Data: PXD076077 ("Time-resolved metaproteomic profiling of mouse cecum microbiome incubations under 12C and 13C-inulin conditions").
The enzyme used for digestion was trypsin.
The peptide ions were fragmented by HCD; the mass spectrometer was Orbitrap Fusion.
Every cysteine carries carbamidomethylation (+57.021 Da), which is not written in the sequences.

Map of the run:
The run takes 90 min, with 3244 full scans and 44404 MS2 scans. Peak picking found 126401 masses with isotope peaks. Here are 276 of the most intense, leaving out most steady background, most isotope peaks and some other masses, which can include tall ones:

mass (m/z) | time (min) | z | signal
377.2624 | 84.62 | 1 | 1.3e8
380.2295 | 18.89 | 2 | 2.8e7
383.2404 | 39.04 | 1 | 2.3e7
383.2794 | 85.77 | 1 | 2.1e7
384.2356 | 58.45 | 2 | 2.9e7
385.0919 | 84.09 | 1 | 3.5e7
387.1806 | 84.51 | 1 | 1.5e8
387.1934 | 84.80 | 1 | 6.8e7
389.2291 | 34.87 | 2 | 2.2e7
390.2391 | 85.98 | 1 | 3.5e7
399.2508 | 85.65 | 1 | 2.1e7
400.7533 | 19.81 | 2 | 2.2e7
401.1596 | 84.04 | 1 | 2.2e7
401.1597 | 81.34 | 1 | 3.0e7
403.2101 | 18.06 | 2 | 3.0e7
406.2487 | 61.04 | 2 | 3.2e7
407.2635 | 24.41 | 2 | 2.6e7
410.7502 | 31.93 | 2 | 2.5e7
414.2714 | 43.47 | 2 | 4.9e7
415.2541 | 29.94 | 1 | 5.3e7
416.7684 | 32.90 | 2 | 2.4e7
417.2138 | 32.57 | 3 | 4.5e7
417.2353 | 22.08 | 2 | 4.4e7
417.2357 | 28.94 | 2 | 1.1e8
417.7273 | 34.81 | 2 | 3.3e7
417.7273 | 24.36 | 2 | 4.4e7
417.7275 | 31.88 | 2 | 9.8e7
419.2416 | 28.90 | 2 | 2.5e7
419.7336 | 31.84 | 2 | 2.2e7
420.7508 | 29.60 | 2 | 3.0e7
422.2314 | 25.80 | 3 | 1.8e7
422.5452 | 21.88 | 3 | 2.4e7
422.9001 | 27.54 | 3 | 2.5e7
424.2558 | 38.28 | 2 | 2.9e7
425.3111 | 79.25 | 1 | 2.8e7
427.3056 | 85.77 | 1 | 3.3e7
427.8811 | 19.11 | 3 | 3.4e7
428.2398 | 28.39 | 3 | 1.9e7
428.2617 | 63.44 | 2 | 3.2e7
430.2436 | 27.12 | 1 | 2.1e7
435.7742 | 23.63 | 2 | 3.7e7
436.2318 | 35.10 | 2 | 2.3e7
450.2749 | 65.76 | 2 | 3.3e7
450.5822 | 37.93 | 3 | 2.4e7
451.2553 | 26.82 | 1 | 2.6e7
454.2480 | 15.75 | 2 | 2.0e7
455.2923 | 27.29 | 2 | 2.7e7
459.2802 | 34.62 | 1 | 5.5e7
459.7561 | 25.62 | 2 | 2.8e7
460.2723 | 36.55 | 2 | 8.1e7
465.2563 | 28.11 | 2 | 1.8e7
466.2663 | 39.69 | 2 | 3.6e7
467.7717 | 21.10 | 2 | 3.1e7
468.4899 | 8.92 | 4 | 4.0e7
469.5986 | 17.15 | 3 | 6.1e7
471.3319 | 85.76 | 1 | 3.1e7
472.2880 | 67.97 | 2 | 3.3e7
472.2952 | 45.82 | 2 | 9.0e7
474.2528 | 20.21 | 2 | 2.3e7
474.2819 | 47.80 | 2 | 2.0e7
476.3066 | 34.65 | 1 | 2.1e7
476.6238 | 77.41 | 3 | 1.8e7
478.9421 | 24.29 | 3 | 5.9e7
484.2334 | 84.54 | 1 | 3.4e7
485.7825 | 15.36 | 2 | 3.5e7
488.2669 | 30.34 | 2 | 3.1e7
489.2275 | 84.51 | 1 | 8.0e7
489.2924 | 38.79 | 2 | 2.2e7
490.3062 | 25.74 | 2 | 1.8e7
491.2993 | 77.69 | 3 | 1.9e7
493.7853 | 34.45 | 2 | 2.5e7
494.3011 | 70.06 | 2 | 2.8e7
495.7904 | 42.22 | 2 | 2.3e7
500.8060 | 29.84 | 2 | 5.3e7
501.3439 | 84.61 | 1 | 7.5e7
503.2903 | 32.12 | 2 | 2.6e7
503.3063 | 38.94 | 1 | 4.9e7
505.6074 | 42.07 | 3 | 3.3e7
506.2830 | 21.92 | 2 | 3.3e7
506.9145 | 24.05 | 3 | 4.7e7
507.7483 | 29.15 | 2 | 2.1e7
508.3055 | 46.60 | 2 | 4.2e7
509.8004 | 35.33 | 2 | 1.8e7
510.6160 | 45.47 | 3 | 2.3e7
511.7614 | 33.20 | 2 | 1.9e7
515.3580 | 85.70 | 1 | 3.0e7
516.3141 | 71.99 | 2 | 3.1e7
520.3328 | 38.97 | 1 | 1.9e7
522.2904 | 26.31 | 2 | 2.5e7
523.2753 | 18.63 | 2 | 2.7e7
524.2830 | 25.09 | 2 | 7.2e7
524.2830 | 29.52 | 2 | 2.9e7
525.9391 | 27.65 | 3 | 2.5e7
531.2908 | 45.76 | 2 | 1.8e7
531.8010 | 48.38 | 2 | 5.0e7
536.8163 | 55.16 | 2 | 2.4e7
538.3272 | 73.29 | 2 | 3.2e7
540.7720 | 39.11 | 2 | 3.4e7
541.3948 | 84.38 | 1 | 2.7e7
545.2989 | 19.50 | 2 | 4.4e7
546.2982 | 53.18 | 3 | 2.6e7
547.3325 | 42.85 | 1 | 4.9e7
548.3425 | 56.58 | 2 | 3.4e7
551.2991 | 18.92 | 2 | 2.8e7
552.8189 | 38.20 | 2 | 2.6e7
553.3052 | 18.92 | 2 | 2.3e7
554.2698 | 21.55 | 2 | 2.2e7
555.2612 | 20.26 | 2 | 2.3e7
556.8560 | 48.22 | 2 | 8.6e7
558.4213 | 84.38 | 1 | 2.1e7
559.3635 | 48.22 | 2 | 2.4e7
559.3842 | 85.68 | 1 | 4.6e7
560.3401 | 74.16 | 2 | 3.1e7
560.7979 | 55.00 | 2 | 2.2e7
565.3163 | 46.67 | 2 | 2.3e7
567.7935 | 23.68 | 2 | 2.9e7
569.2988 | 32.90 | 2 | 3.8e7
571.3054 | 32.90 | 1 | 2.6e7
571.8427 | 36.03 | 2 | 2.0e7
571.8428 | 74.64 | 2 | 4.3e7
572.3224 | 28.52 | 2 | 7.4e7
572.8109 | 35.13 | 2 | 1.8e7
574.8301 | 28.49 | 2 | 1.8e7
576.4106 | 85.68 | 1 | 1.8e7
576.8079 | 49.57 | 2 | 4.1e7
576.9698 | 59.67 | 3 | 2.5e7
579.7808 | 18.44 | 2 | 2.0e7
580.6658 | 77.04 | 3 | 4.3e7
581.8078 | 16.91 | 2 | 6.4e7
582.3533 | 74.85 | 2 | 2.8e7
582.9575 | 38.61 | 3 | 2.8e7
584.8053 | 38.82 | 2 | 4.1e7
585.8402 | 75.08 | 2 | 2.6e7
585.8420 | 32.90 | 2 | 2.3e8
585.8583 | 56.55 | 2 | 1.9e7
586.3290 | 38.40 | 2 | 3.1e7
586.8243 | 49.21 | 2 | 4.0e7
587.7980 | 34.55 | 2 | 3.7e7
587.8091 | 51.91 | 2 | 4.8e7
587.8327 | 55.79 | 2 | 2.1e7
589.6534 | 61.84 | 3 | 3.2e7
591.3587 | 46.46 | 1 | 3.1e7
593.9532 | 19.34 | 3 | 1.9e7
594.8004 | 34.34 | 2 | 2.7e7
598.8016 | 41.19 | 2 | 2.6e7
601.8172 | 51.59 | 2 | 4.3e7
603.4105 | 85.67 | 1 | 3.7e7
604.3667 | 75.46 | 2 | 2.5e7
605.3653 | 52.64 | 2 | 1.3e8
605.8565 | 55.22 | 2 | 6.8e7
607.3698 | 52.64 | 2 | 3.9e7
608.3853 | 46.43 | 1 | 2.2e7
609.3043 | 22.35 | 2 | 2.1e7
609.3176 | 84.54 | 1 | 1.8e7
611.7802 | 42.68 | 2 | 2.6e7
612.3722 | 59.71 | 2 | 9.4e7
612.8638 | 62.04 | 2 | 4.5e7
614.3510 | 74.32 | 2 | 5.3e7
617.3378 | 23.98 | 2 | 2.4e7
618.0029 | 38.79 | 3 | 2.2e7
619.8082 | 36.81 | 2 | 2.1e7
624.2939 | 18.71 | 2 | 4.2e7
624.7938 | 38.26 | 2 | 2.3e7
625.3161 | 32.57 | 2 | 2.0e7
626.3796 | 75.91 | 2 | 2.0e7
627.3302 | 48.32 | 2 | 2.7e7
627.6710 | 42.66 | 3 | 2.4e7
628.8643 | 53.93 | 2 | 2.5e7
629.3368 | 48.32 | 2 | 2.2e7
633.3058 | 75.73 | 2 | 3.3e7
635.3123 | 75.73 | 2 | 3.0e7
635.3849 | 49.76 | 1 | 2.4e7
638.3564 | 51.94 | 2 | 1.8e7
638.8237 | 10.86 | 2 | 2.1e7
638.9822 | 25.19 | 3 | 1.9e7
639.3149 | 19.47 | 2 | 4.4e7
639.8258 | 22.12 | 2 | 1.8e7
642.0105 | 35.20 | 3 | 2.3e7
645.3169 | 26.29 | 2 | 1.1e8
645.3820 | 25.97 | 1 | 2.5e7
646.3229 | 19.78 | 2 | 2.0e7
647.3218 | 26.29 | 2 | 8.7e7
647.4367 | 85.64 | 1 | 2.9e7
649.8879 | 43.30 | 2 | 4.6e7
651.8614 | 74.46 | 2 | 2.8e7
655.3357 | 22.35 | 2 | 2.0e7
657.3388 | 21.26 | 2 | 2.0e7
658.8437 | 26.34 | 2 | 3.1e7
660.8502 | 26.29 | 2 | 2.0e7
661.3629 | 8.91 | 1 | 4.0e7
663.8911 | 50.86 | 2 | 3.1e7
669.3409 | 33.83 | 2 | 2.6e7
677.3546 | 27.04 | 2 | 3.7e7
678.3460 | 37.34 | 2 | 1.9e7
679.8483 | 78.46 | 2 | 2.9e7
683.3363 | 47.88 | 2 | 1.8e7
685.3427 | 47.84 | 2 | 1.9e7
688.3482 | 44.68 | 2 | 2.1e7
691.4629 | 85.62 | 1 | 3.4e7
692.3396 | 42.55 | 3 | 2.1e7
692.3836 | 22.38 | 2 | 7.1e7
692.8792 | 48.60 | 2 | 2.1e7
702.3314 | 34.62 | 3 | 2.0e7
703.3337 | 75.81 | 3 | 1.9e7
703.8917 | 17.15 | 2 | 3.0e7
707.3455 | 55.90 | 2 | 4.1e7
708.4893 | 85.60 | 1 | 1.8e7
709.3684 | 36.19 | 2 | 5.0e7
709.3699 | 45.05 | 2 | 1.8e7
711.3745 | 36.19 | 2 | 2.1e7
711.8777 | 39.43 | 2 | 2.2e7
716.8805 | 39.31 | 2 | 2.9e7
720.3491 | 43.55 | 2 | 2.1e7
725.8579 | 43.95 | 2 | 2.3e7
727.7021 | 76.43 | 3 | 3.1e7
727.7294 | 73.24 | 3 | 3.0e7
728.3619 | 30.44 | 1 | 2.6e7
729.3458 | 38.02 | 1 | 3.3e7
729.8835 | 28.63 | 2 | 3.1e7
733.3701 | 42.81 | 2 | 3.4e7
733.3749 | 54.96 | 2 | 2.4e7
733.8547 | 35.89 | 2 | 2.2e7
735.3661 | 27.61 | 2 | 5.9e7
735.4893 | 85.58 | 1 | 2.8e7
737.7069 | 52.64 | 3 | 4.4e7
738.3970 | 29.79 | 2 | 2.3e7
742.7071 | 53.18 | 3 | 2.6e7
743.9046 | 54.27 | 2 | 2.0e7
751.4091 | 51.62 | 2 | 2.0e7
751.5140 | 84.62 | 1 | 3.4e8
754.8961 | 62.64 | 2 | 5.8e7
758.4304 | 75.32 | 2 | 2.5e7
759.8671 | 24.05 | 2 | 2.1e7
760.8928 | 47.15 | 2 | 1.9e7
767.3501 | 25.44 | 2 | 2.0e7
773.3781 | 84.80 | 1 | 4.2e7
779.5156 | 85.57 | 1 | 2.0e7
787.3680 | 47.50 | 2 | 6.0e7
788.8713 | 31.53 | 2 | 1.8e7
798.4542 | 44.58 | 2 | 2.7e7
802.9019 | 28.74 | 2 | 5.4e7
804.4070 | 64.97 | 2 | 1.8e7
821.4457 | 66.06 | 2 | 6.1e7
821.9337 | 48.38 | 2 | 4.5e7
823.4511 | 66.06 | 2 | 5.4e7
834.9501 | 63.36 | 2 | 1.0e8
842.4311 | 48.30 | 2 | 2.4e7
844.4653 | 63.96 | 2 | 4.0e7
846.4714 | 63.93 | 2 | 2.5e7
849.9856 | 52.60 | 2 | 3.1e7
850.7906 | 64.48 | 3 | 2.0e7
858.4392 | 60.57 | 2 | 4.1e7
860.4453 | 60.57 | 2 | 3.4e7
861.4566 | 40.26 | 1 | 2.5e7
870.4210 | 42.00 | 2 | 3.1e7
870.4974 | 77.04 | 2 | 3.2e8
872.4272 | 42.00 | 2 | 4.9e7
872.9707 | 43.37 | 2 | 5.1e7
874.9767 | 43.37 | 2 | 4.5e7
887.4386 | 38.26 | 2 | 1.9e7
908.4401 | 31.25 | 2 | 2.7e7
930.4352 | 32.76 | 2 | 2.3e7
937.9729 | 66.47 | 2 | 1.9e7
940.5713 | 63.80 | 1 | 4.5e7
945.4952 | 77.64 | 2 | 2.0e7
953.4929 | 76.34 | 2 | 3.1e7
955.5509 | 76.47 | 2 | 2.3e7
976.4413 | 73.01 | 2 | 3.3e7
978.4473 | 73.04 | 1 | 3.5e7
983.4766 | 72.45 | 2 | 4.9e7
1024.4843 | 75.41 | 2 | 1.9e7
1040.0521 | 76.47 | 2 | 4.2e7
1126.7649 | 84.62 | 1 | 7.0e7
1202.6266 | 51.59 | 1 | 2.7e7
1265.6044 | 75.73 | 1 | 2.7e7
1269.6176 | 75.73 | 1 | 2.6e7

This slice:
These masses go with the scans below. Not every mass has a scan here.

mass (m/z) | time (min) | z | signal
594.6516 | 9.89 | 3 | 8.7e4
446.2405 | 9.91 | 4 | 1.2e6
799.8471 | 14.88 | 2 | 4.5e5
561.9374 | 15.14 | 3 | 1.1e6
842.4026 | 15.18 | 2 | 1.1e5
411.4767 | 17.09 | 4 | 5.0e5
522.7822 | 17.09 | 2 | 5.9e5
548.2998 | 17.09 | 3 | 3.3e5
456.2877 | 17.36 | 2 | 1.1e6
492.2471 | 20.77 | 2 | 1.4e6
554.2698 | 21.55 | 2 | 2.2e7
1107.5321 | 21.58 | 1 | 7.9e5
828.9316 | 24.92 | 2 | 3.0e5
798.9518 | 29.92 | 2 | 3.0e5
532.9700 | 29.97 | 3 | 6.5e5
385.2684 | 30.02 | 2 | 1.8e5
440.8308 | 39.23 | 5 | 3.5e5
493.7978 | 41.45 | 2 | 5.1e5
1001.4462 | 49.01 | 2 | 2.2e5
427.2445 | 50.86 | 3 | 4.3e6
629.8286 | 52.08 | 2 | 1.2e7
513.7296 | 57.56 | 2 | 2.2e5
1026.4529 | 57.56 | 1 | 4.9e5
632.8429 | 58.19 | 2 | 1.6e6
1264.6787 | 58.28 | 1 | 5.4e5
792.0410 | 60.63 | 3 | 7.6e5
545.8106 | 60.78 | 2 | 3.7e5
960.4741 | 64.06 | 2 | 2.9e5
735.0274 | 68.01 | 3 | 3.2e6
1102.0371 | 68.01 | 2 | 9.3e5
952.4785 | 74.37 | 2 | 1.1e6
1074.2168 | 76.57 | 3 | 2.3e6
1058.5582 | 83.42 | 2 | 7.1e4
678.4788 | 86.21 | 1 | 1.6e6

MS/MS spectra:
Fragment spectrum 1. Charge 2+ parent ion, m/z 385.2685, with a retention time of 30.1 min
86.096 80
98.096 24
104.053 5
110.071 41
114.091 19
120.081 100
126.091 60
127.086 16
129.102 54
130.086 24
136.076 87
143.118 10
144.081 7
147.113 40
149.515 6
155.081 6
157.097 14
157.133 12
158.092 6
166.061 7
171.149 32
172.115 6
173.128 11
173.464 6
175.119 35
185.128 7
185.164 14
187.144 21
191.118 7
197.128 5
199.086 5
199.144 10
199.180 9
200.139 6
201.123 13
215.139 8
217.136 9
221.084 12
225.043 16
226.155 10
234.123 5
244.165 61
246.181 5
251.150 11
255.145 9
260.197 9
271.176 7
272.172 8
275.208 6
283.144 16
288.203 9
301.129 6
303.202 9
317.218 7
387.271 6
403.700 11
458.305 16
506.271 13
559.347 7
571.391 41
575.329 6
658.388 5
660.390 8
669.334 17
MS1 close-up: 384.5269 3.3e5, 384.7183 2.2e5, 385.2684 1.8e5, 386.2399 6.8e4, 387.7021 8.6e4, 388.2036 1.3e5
Annotation: 86.096 (immonium L/I); 571.391 (y5); 175.119 (y1); 171.149 (a2); 458.305 (y4); 199.144 (b2); 288.203 (y2); 271.176 (y2-NH3); 158.092 (y1-NH3); 387.271 (y3)
Proposed sequence: VVIAVLR
Estimated probability: 0.35
Alternatives: VVLAVIR - 0.35; something else - 0.30
These differ only by I and L, which have the same mass.

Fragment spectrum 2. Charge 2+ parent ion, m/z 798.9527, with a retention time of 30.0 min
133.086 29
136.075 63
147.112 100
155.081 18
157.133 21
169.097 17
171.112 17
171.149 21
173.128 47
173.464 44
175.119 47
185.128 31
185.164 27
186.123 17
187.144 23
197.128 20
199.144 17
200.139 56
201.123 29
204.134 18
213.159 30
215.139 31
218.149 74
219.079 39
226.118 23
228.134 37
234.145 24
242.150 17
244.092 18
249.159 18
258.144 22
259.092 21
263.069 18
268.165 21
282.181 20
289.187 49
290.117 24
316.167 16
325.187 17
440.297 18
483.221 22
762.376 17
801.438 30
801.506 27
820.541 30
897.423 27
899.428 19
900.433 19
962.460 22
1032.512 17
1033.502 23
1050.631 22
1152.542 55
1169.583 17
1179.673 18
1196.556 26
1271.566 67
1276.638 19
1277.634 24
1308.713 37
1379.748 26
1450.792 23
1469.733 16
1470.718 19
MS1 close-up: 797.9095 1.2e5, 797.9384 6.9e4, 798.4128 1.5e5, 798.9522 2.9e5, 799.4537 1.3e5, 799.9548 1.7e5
Annotation: 147.112 (y1); 218.149 (y2); 200.139 (y2-H2O); 289.187 (y3); 1308.713 (b12); 820.541 (b8); 201.123 (y2-NH3); 1379.748 (b13); 1450.792 (b14); 1050.631 (b10); 268.165 (internal PVA); 1179.673 (b11); 440.297 (b4); 171.112 (b2)
Proposed sequence: AVIRPVALTEEEAAK
Estimated probability: 0.99

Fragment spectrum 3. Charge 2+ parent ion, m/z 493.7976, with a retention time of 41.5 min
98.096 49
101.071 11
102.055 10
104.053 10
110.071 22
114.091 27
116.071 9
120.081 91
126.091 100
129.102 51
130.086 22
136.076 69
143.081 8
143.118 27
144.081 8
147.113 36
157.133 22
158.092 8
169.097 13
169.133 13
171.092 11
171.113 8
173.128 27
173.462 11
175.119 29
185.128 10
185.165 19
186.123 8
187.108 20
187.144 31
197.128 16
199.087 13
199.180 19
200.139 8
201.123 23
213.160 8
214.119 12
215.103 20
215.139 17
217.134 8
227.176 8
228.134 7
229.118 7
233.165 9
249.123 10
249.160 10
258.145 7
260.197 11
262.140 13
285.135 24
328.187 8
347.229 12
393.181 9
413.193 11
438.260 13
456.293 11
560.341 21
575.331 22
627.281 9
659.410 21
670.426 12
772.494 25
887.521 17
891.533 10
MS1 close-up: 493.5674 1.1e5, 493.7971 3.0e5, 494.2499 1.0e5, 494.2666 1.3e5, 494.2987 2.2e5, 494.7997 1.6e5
Annotation: 129.102 (y1-H2O); 147.113 (y1); 772.494 (y7); 130.086 (y1-NH3); 560.341 (y5); 659.410 (y6); 215.103 (b2); 187.108 (a2); 887.521 (y8); 215.139 (y4-NH3 2+); 347.229 (y3); 260.197 (y2); 328.187 (b3)
Proposed sequence: VDLVNVSLK
Estimated probability: 0.99

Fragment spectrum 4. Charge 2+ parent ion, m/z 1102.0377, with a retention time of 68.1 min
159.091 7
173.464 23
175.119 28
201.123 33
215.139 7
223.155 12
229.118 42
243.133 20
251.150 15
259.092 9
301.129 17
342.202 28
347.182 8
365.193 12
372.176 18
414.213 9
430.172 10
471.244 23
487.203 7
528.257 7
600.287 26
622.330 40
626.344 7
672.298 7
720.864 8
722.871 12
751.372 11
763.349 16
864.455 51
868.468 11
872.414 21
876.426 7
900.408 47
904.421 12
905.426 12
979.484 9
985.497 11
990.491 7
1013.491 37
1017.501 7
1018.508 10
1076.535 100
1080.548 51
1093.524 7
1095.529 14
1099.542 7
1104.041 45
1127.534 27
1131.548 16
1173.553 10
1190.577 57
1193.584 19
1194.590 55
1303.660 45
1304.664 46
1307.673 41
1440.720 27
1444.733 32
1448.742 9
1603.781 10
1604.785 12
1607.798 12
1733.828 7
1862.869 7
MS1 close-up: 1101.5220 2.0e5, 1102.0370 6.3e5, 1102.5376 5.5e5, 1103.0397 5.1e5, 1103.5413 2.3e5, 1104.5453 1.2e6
Annotation: 1076.535 (y9); 1190.577 (y10); 864.455 (y7); 900.408 (b7); 1304.664 (y11 isotope); 1303.660 (y11); 229.118 (b2); 622.330 (y5); 1013.491 (b8); 201.123 (a2); 342.202 (b3); 175.119 (y1); 1440.720 (y12); 1127.534 (b9); 600.287 (b5); 471.244 (b4); 872.414 (a7); 243.133 (internal IE); 372.176 (internal IEE); 301.129 (internal YH); 763.349 (b6); 251.150 (internal HL); 365.193 (internal HLN); 1604.785 (y13 isotope); 223.155 (internal HL-CO); 985.497 (a8); 751.372 (y6); 430.172 (internal EYH); 1603.781 (y13); 1173.553 (y10-NH3); 259.092 (internal EE); 414.213 (internal YHL); 979.484 (y8); 720.864 (y12 2+); 1099.542 (a9); 528.257 (internal YHLN); 1093.524 (p-NH3 2+); 215.139 (internal IE-CO)
Proposed sequence: DLIEEYHLNPDLEGYNLR
Estimated probability: 0.99

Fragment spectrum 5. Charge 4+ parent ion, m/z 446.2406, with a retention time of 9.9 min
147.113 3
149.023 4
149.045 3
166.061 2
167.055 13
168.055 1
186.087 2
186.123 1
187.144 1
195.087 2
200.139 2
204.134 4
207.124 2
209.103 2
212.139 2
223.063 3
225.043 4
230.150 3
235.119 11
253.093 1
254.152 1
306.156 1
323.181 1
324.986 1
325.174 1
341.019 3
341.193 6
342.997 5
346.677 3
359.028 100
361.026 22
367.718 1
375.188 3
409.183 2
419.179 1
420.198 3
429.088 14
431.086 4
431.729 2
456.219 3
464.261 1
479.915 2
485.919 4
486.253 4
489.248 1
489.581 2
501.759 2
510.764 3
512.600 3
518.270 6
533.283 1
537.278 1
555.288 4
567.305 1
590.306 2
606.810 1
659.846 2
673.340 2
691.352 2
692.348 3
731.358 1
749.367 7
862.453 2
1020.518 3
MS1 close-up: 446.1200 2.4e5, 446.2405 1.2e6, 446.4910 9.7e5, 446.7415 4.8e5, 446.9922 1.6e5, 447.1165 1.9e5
Annotation: 749.367 (y7); 341.193 (y3); 518.270 (y15 3+); 555.288 (y5); 204.134 (y2); 486.253 (y14 3+ isotope); 485.919 (y14 3+); 510.764 (y10 2+); 420.198 (internal PHAN); 692.348 (y6); 456.219 (y4); 1020.518 (y10); 147.113 (y1); 375.188 (y7 2+); 230.150 (b2); 346.677 (y6 2+); 862.453 (y8); 659.846 (y13 2+); 431.729 (y8 2+); 501.759 (y10-H2O 2+); 409.183 (internal GHVD); 212.139 (b2-H2O); 590.306 (internal PHANIG); 186.123 (y2-H2O); 325.174 (b6 2+); 731.358 (y7-H2O); 464.261 (b4); 533.283 (internal PHANI); 306.156 (internal PHA); 537.278 (y5-H2O); 567.305 (y11 2+); 323.181 (y3-H2O)
Proposed sequence: TKPHANIGTIGHVDHGK
Estimated probability: 0.99

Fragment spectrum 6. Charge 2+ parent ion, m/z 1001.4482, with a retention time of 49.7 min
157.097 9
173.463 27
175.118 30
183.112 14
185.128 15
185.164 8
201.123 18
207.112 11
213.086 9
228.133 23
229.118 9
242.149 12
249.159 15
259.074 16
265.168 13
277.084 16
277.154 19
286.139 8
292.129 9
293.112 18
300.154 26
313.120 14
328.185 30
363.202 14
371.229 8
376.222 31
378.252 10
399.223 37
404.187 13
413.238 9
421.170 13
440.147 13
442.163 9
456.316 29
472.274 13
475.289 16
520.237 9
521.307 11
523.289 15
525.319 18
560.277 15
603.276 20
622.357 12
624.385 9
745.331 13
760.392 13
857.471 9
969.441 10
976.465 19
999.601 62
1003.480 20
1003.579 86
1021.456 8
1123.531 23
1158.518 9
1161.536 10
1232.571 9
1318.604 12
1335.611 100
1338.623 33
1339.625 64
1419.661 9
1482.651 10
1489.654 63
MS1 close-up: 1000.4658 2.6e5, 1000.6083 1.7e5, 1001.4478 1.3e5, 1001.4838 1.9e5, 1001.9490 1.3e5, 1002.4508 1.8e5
Annotation: 1335.611 (y12); 175.118 (y1); 1123.531 (y10); 228.133 (b3); 603.276 (b6-CH4SO); 976.465 (y9); 560.277 (y5); 421.170 (internal GAYE); 760.392 (y7); 440.147 (internal YEM(ox)); 404.187 (y3); 969.441 (p-CH4SO 2+); 1482.651 (y13); 292.129 (internal GAY); 520.237 (b5); 157.097 (b2)
Proposed sequence: VGAYEM(ox)PDFSESLGVNDR
Estimated probability: 0.99

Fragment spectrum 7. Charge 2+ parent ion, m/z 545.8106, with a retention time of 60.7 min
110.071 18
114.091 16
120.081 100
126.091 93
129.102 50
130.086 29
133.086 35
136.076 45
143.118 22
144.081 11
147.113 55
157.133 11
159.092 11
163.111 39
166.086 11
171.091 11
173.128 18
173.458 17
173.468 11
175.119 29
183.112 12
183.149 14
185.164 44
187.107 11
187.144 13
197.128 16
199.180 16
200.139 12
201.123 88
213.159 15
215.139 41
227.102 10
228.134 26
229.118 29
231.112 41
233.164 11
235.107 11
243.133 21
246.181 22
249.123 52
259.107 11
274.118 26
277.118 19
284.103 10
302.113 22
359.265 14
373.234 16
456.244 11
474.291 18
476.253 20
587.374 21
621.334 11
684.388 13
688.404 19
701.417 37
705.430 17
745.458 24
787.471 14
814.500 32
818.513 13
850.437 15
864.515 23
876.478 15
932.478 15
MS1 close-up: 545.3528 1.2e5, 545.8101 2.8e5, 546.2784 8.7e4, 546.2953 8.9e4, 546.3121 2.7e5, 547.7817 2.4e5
Annotation: 120.081 (immonium F); 147.113 (y1); 249.123 (a2); 129.102 (y1-H2O); 701.417 (y6); 814.500 (y7); 130.086 (y1-NH3); 246.181 (y2); 587.374 (y5); 277.118 (b2); 474.291 (y4); 359.265 (y3); 684.388 (y6-NH3); 456.244 (internal LNLD); 259.107 (b2-H2O)
Proposed sequence: EFLNLDIVK
Estimated probability: 0.50
Alternatives: EFLNLDLVK - 0.50
These differ only by I and L, which have the same mass.

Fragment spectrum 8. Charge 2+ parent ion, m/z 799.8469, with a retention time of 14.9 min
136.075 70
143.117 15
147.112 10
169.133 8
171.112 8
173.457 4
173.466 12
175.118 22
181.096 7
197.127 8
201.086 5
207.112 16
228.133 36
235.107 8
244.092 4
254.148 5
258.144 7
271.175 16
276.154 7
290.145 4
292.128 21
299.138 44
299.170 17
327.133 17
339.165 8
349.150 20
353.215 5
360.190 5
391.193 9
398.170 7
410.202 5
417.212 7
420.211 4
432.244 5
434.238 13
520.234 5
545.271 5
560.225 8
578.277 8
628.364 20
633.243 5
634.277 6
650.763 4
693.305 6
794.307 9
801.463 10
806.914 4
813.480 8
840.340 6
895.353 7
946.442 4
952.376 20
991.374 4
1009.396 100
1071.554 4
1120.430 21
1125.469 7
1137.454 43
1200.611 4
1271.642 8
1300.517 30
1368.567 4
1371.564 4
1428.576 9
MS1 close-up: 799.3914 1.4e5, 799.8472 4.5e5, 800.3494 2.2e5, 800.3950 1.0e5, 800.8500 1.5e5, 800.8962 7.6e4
Annotation: 1009.396 (y9); 136.075 (immonium Y); 1137.454 (y10); 228.133 (b3); 1300.517 (y11); 175.118 (y1); 292.128 (internal YQ); 1120.430 (y10-NH3); 349.150 (internal YQG); 952.376 (y8); 299.170 (b4); 207.112 (internal AY-CO); 271.175 (a4); 143.117 (a2); 1428.576 (y13); 794.307 (y6); 391.193 (y3); 560.225 (y10-H2O 2+); 171.112 (b2); 235.107 (internal AY); 895.353 (y7); 634.277 (y5); 520.234 (y4); 650.763 (y11 2+); 290.145 (y2); 244.092 (internal NE); 1371.564 (y12)
Proposed sequence: GIGAYQGGTCNETDR
Estimated probability: 0.99

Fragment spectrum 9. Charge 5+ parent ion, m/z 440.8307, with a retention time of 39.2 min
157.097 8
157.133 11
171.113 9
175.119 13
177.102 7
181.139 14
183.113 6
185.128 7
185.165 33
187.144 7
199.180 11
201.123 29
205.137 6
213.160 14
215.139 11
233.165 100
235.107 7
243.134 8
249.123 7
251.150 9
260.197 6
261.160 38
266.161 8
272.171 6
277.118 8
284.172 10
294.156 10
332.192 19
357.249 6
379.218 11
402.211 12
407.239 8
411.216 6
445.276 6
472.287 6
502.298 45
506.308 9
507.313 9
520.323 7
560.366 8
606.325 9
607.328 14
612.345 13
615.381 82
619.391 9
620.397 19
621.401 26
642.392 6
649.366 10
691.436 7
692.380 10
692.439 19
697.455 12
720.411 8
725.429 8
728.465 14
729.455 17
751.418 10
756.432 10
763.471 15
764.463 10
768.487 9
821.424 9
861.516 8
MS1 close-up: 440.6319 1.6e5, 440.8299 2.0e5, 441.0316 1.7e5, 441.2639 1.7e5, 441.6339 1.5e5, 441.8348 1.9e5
Annotation: 185.165 (a2); 620.397 (b6 isotope); 213.160 (b2); 402.211 (y7-H2O 2+); 692.380 (y6); 284.172 (y2); 507.313 (b5 isotope); 619.391 (b6); 506.308 (b5); 821.424 (y7); 861.516 (b8); 266.161 (y2-H2O); 411.216 (y7 2+)
Proposed sequence: LVVGHILECEDIEGTHLHK via the M+1 peak
Estimated probability: 0.45
Alternatives: IVVGHILECEDIEGTHLHK via the M+1 peak - 0.45
These differ only by I and L, which have the same mass.

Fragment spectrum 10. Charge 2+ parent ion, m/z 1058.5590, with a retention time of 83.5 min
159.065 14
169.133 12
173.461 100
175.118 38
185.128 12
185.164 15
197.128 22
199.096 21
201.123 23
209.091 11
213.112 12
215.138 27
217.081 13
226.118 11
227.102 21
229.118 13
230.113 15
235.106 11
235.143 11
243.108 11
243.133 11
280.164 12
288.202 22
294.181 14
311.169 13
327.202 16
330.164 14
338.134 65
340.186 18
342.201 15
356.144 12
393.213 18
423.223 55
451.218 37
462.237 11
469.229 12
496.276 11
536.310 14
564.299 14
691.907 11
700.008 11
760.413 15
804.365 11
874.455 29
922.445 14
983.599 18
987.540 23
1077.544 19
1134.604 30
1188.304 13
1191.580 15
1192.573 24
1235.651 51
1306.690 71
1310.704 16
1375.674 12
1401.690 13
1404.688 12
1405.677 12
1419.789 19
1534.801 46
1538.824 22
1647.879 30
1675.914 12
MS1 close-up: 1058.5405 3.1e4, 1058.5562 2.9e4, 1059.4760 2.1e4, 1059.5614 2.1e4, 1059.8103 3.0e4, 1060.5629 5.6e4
Annotation: 1306.690 (y12); 338.134 (b3-H2O); 1235.651 (y11); 1534.801 (y14); 175.118 (y1); 451.218 (b4-H2O); 1647.879 (y15); 1134.604 (y10); 874.455 (y8); 215.138 (internal EI-CO); 201.123 (internal ID-CO); 987.540 (y9); 288.202 (y2); 227.102 (b2); 340.186 (internal PEI); 342.201 (internal IID); 760.413 (y7); 564.299 (b5-H2O); 229.118 (internal ID); 185.128 (internal LA); 356.144 (b3); 469.229 (b4); 243.133 (internal EI); 209.091 (b2-H2O)
Proposed sequence: EPEIIDLATFLNNMGAVIR
Estimated probability: 0.99

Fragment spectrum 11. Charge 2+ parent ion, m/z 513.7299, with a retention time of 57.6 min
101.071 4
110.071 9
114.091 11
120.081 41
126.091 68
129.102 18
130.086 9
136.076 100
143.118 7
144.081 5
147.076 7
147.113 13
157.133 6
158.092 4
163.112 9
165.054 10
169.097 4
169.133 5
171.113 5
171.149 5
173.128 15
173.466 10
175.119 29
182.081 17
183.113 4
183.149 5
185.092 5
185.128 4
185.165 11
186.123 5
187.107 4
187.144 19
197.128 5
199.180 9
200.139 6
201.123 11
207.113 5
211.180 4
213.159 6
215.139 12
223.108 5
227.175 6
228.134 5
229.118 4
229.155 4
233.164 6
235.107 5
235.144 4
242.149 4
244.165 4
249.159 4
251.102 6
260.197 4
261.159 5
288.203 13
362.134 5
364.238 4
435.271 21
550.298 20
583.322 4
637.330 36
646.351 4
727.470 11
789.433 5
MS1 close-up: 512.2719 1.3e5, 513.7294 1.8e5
Annotation: 136.076 (immonium Y); 120.081 (immonium F); 637.330 (y5); 175.119 (y1); 435.271 (y3); 550.298 (y4); 288.203 (y2); 362.134 (a3); 101.071 (immonium Q); 158.092 (y1-NH3)
Proposed sequence: (pyro)-QDYSDFLR
Estimated probability: 0.99

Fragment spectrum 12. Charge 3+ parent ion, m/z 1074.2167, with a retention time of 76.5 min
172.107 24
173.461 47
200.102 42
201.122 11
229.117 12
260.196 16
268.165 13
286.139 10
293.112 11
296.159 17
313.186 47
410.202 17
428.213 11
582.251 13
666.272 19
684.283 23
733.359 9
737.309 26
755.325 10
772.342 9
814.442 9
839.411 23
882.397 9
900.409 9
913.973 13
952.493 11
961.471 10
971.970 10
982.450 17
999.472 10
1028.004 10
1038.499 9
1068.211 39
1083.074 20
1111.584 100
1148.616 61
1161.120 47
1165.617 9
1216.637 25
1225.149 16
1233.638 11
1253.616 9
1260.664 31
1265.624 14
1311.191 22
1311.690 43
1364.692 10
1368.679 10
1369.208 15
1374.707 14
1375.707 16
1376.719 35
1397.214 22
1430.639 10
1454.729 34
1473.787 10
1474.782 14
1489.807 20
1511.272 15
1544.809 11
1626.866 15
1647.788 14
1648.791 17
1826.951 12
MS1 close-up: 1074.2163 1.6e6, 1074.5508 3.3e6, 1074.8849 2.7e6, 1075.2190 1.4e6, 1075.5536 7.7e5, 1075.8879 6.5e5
Annotation: 1111.584 (y20 2+); 1148.616 (y10); 1161.120 (y21 2+); 313.186 (b3); 1311.690 (y24 2+ isotope); 200.102 (b2); 1068.211 (p-H2O 3+); 1376.719 (y12); 1454.729 (y27 2+); 1260.664 (y23 2+); 1216.637 (y22-NH3 2+); 172.107 (a2); 684.283 (b7-NH3); 839.411 (y7); 1311.191 (y24 2+); 1397.214 (y26 2+); 1083.074 (y19 2+); 1489.807 (y13); 296.159 (b3-NH3); 410.202 (b4-H2O); 982.450 (b10-NH3); 1225.149 (y22 2+); 260.196 (y2); 1626.866 (y14); 1511.272 (y28 2+); 913.973 (y16 2+); 582.251 (b6-H2O); 229.117 (internal ID); 1826.951 (y16); 952.493 (y8); 201.122 (internal IS); 428.213 (b4); 999.472 (b10); 286.139 (internal IDG); 755.325 (b8-NH3); 1028.004 (b20-H2O 2+); 882.397 (b9-H2O); 772.342 (b8); 900.409 (b9)
Proposed sequence: QAIDGDTAQVGPQIAEHLDLPVISYAEELK
Estimated probability: 0.99

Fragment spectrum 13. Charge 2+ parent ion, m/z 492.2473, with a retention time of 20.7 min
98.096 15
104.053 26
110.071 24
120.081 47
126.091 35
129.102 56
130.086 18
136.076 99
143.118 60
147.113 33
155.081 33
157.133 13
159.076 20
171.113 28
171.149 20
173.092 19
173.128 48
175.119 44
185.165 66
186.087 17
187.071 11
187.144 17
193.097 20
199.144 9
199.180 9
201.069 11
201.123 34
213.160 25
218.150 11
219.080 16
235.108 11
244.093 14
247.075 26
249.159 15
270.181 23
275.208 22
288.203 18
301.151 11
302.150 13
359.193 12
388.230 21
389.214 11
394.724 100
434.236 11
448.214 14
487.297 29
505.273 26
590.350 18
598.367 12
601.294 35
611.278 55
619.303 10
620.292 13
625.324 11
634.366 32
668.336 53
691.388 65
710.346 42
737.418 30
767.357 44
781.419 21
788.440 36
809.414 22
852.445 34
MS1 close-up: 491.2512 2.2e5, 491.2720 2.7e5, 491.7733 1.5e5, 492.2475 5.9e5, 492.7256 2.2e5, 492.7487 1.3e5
Annotation: 129.102 (y1-H2O); 120.081 (immonium F); 852.445 (y7); 147.113 (y1); 737.418 (y6); 247.075 (b2); 104.053 (immonium M); 275.208 (y2); 590.350 (y5); 130.086 (y1-NH3); 219.080 (a2)
Proposed sequence: MDFSLDKK
Estimated probability: 0.98

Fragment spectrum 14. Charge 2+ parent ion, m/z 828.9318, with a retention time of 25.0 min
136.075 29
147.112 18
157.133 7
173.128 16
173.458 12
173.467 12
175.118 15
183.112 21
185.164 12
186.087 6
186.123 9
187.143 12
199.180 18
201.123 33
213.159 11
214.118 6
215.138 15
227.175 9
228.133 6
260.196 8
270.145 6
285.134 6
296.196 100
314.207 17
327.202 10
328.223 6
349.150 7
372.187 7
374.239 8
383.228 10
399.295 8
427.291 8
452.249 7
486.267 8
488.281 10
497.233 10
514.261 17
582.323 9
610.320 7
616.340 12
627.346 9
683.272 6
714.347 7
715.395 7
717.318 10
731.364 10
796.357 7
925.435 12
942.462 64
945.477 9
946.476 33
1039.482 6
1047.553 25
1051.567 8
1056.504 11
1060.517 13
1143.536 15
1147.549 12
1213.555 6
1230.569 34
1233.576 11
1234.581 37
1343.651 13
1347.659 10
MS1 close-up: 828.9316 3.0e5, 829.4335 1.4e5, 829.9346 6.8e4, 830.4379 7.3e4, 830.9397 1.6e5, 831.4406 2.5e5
Annotation: 296.196 (b3-H2O); 942.462 (y8); 1230.569 (y11); 201.123 (b2); 183.112 (b2-H2O); 199.180 (internal II-CO); 147.112 (y1); 314.207 (b3); 173.128 (a2); 1143.536 (y10); 215.138 (internal TI); 1343.651 (y12); 616.340 (y5); 187.143 (internal TI-CO); 925.435 (y8-NH3); 1056.504 (y9); 731.364 (y6); 488.281 (y4); 227.175 (internal II); 399.295 (a4); 427.291 (b4); 374.239 (y3); 260.196 (y2); 715.395 (b7); 328.223 (internal TII); 228.133 (internal NI); 683.272 (internal PNDQNN); 1039.482 (y9-NH3)
Proposed sequence: VTIISSNPNDQNNIK
Estimated probability: 0.99

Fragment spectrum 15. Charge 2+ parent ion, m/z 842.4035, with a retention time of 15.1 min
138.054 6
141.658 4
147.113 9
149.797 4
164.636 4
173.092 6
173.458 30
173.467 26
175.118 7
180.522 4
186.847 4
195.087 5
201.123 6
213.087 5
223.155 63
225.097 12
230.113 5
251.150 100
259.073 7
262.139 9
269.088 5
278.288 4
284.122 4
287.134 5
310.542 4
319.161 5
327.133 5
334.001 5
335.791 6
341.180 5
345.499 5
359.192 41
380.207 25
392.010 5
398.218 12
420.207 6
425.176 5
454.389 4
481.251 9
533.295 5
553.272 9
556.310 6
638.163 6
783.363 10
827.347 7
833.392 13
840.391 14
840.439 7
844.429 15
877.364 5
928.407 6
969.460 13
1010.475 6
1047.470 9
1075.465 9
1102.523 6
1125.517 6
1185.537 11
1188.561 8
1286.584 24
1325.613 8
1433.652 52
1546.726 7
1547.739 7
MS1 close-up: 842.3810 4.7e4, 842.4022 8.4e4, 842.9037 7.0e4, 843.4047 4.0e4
Annotation: 251.150 (b2); 223.155 (a2); 1433.652 (y13); 359.192 (y3); 380.207 (b3-H2O); 1286.584 (y12); 969.460 (y9); 833.392 (p-H2O 2+); 398.218 (b3); 1185.537 (y11); 783.363 (y7); 262.139 (y2); 553.272 (y5); 147.113 (y1); 481.251 (b4-H2O); 1188.561 (b11); 1325.613 (b12); 1547.739 (y14 isotope); 1546.726 (y14); 201.123 (internal VT); 425.176 (internal TEGH); 341.180 (y3-H2O); 213.087 (internal PD); 195.087 (internal GH)
Proposed sequence: HLFTSESVTEGHPDK
Estimated probability: 0.99

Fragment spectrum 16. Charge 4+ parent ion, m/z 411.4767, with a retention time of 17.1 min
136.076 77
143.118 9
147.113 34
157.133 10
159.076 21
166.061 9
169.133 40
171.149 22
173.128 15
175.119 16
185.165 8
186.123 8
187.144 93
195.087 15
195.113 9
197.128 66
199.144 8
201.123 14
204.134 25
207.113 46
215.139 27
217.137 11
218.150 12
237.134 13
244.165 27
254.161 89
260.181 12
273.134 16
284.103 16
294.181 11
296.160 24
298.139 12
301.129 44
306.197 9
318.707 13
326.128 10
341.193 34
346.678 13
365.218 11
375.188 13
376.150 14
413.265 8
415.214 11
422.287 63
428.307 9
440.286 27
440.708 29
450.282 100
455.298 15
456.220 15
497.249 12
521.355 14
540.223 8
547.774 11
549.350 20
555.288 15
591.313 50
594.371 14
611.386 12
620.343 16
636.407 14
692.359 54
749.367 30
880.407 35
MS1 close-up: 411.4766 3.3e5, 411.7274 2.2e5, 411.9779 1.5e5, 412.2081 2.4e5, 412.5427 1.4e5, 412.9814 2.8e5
Annotation: 450.282 (b4); 254.161 (b2); 422.287 (a4); 880.407 (y8); 341.193 (y3); 147.113 (y1); 749.367 (y7); 440.708 (y8 2+); 204.134 (y2); 549.350 (b5); 555.288 (y5); 456.220 (y4); 521.355 (a5); 346.678 (y6 2+); 237.134 (b2-NH3); 375.188 (y7 2+); 497.249 (y9 2+); 294.181 (internal PPV); 547.774 (y10 2+); 326.128 (internal MGH); 186.123 (y2-H2O)
Proposed sequence: RPPVVTIMGHVDHGK
Estimated probability: 0.99

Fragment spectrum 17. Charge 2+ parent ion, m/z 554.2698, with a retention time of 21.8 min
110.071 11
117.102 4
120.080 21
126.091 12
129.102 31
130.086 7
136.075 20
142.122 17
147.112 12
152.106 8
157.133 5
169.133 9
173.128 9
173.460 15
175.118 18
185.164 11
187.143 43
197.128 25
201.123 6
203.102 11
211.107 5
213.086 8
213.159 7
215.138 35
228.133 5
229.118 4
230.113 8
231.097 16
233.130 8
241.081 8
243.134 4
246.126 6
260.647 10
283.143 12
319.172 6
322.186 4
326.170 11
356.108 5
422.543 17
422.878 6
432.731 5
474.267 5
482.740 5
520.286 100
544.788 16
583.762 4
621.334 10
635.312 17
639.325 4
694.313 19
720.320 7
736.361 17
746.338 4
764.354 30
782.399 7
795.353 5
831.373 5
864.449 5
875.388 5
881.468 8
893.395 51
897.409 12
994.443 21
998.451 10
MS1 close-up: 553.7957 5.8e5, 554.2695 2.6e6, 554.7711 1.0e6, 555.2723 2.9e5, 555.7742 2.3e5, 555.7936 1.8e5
Annotation: 520.286 (y4); 893.395 (y7); 187.143 (a2); 215.138 (b2); 764.354 (y6); 197.128 (b2-H2O); 120.080 (immonium F); 994.443 (y8); 175.118 (y1); 635.312 (y5); 231.097 (internal TE); 203.102 (internal TE-CO); 326.170 (b3-H2O); 260.647 (y4 2+); 213.086 (internal DP); 875.388 (y7-H2O); 746.338 (y6-H2O); 322.186 (y2)
Proposed sequence: LTEEDPTFR
Estimated probability: 0.99

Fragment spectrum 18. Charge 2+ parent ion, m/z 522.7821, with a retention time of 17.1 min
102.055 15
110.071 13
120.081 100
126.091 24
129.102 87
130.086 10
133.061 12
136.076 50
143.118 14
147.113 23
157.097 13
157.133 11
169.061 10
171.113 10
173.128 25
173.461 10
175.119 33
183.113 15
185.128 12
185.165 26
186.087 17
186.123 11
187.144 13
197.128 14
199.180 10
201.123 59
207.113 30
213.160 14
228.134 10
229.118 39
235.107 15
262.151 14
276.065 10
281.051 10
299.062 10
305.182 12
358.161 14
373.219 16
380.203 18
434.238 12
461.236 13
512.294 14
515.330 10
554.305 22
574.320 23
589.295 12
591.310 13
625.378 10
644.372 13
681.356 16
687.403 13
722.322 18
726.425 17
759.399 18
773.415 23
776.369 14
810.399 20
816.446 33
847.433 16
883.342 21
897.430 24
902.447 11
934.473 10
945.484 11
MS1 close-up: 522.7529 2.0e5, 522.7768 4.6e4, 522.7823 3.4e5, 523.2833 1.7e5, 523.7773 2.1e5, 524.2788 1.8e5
Annotation: 129.102 (y1-H2O); 201.123 (a2); 229.118 (b2); 816.446 (y7); 147.113 (y1); 574.320 (y5); 102.055 (immonium E); 358.161 (b3); 687.403 (y6); 461.236 (y4); 945.484 (y8); 130.086 (y1-NH3)
Proposed sequence: VEEIIENAK
Estimated probability: 0.85
Alternatives: VEEILNAEK - 0.15
More than one sequence is compatible with the scan.

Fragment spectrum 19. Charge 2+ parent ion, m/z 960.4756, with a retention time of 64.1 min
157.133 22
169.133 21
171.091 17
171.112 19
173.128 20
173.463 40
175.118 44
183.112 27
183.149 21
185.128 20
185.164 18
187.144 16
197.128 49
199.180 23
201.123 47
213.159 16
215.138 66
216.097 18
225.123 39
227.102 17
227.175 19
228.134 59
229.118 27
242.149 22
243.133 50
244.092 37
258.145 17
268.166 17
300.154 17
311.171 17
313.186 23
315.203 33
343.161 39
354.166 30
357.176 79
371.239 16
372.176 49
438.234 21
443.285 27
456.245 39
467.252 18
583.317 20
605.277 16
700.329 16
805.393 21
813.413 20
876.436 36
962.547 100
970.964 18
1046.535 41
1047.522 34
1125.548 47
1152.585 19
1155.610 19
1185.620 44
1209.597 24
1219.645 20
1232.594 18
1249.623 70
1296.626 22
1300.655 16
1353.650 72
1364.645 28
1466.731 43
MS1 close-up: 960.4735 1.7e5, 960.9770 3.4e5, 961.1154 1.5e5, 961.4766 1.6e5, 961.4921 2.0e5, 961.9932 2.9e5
Annotation: 1249.623 (y11); 215.138 (a2); 243.133 (b2); 372.176 (b3); 1185.620 (y11-CH4SO); 225.123 (b2-H2O); 354.166 (b3-H2O); 1364.645 (y12); 467.252 (b4-H2O); 1232.594 (y11-NH3); 1300.655 (y12-CH4SO)
Proposed sequence: EIELADPFENM(ox)GAQLVK
Estimated probability: 0.90

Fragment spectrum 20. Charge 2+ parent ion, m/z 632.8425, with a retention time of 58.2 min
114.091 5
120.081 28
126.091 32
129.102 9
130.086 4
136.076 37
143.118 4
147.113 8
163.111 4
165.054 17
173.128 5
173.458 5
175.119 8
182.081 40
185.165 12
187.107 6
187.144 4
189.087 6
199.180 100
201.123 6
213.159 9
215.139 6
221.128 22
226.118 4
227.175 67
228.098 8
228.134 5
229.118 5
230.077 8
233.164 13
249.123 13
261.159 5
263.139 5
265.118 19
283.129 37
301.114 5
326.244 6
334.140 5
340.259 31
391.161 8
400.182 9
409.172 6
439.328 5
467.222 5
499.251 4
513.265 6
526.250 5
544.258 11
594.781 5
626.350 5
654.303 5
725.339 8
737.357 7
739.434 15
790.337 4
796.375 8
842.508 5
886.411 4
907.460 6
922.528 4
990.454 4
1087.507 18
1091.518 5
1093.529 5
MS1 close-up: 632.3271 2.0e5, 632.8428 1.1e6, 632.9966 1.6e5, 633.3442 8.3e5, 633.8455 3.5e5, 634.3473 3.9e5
Annotation: 199.180 (a2); 227.175 (b2); 182.081 (y1); 136.076 (immonium Y); 283.129 (y2); 340.259 (b3); 265.118 (y2-H2O); 739.434 (b8); 185.165 (internal LV-CO); 213.159 (internal LV); 230.077 (internal GDG); 189.087 (internal ST); 409.172 (y4-H2O); 326.244 (internal ILV); 301.114 (internal GDGA); 228.134 (internal GAV); 654.303 (y7); 526.250 (y5); 439.328 (b4)
Proposed sequence: IILVGDGAVGSTY
Estimated probability: 0.99

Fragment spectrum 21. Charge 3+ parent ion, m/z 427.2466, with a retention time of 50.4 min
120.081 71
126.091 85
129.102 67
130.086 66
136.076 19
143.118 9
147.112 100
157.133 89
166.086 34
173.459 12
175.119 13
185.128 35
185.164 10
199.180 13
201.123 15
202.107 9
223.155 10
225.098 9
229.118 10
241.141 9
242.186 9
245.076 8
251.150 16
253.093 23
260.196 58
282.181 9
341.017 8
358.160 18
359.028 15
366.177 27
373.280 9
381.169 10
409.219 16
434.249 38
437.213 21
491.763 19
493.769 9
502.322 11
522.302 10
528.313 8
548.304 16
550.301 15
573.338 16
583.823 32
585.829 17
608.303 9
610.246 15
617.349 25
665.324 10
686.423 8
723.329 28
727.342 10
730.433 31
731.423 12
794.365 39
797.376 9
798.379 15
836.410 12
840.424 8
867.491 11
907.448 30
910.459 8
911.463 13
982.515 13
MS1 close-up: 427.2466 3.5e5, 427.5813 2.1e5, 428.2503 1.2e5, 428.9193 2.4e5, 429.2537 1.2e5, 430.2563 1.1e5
Annotation: 147.112 (y1); 157.133 (a2); 129.102 (y1-H2O); 130.086 (y1-NH3); 260.196 (y2); 434.249 (y7 2+); 185.128 (b2); 583.823 (y10 2+); 730.433 (y6); 907.448 (b8); 366.177 (internal LDH); 617.349 (y5); 253.093 (internal DH); 437.213 (internal ALDH); 491.763 (y8 2+); 358.160 (internal IDE); 548.304 (y9 2+); 251.150 (internal HI); 550.301 (b5); 201.123 (internal LD-CO); 982.515 (y8); 502.322 (y4); 867.491 (y7); 229.118 (internal LD); 223.155 (internal HI-CO); 522.302 (a5); 373.280 (y3); 225.098 (internal DH-CO); 242.186 (y2-H2O); 245.076 (internal DE)
Proposed sequence: IALDHIDEIIK
Estimated probability: 0.99

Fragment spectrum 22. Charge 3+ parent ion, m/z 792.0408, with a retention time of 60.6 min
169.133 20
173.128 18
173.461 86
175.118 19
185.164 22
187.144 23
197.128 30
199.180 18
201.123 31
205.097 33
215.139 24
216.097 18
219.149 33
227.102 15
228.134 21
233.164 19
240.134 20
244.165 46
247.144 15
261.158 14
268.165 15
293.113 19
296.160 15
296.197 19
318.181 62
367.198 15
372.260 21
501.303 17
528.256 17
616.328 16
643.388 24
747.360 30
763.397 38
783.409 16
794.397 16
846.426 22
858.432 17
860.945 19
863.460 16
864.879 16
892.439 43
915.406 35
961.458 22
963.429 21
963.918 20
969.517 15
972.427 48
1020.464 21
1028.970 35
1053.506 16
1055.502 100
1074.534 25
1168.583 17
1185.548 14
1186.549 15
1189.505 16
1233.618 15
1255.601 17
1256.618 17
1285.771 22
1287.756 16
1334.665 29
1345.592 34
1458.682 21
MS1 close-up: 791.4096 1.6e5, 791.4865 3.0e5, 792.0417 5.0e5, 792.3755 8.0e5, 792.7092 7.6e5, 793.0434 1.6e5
Annotation: 1055.502 (y8); 318.181 (b3); 972.427 (y16 2+); 244.165 (y2); 892.439 (y7); 763.397 (y6); 1028.970 (y17 2+); 915.406 (y15 2+); 205.097 (b2); 201.123 (internal SI); 228.134 (internal LN); 372.260 (y3); 963.429 (y16-H2O 2+); 1020.464 (y17-NH3 2+); 963.918 (y16-NH3 2+); 293.113 (internal YE); 173.128 (internal SI-CO); 216.097 (internal NT); 501.303 (y4); 528.256 (y8 2+); 1168.583 (y9); 1189.505 (b11-NH3); 616.328 (y5); 864.879 (y14 2+)
Proposed sequence: FGILNTNEDDSIYEFDEKPK
Estimated probability: 0.99

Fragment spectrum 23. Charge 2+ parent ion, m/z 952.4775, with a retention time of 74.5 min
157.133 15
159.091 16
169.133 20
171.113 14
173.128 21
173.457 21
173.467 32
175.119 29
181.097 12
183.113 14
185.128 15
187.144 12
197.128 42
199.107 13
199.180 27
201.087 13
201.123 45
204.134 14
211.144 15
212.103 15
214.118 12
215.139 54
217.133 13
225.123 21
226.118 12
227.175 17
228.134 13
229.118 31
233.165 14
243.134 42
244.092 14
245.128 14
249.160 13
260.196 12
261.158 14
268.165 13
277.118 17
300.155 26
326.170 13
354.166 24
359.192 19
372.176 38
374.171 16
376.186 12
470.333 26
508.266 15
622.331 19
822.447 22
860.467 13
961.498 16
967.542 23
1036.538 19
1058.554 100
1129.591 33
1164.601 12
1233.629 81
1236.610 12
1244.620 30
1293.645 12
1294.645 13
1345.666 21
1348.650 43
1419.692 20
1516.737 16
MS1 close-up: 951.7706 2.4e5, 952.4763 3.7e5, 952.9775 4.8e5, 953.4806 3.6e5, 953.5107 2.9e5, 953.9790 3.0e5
Against scan 19, the neutral mass is about 16.00 Da lighter. The peaks in common include that scan's b2 and b3. Moved by the same mass: that scan's y11 to 1233.629, y12 to 1348.650.
Annotation: 1233.629 (y11); 215.139 (a2); 1348.650 (y12); 243.134 (b2); 372.176 (b3); 300.155 (internal LAD); 354.166 (b3-H2O); 225.123 (b2-H2O); 1419.692 (y13); 374.171 (internal PFE); 860.467 (y8)
Proposed sequence: EIELADPFENMGAQLVK
Estimated probability: 0.90

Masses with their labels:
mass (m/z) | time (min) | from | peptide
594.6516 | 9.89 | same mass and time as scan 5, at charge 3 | TKPHANIGTIGHVDHGK
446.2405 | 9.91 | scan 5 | TKPHANIGTIGHVDHGK
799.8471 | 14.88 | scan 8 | GIGAYQGGTCNETDR
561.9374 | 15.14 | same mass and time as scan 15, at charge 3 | HLFTSESVTEGHPDK
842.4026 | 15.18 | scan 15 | HLFTSESVTEGHPDK
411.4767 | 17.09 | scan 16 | RPPVVTIMGHVDHGK
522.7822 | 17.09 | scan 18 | VEEIIENAK
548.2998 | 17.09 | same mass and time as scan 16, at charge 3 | RPPVVTIMGHVDHGK
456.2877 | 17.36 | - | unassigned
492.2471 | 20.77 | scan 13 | MDFSLDKK
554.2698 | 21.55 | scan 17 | LTEEDPTFR
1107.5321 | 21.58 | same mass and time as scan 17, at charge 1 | LTEEDPTFR
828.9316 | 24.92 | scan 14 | VTIISSNPNDQNNIK
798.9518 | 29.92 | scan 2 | AVIRPVALTEEEAAK
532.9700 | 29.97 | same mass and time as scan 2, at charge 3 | AVIRPVALTEEEAAK
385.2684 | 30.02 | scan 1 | VVIAVLR (only a guess)
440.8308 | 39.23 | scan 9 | LVVGHILECEDIEGTHLHK via the M+1 peak (I or L uncertain)
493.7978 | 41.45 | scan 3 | VDLVNVSLK
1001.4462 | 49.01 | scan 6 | VGAYEM(ox)PDFSESLGVNDR
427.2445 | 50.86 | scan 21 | IALDHIDEIIK
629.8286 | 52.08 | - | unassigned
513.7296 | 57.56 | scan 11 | (pyro)-QDYSDFLR
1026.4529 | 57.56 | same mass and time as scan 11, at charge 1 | (pyro)-QDYSDFLR
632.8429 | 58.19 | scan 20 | IILVGDGAVGSTY
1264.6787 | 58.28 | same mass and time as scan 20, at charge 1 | IILVGDGAVGSTY
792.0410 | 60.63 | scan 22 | FGILNTNEDDSIYEFDEKPK
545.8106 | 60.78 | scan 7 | EFLNLDIVK (I or L uncertain)
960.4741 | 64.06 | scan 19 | EIELADPFENM(ox)GAQLVK
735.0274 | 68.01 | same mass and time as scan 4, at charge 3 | DLIEEYHLNPDLEGYNLR
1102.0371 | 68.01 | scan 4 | DLIEEYHLNPDLEGYNLR
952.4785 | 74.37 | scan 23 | EIELADPFENMGAQLVK
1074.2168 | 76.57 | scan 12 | QAIDGDTAQVGPQIAEHLDLPVISYAEELK
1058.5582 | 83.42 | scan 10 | EPEIIDLATFLNNMGAVIR
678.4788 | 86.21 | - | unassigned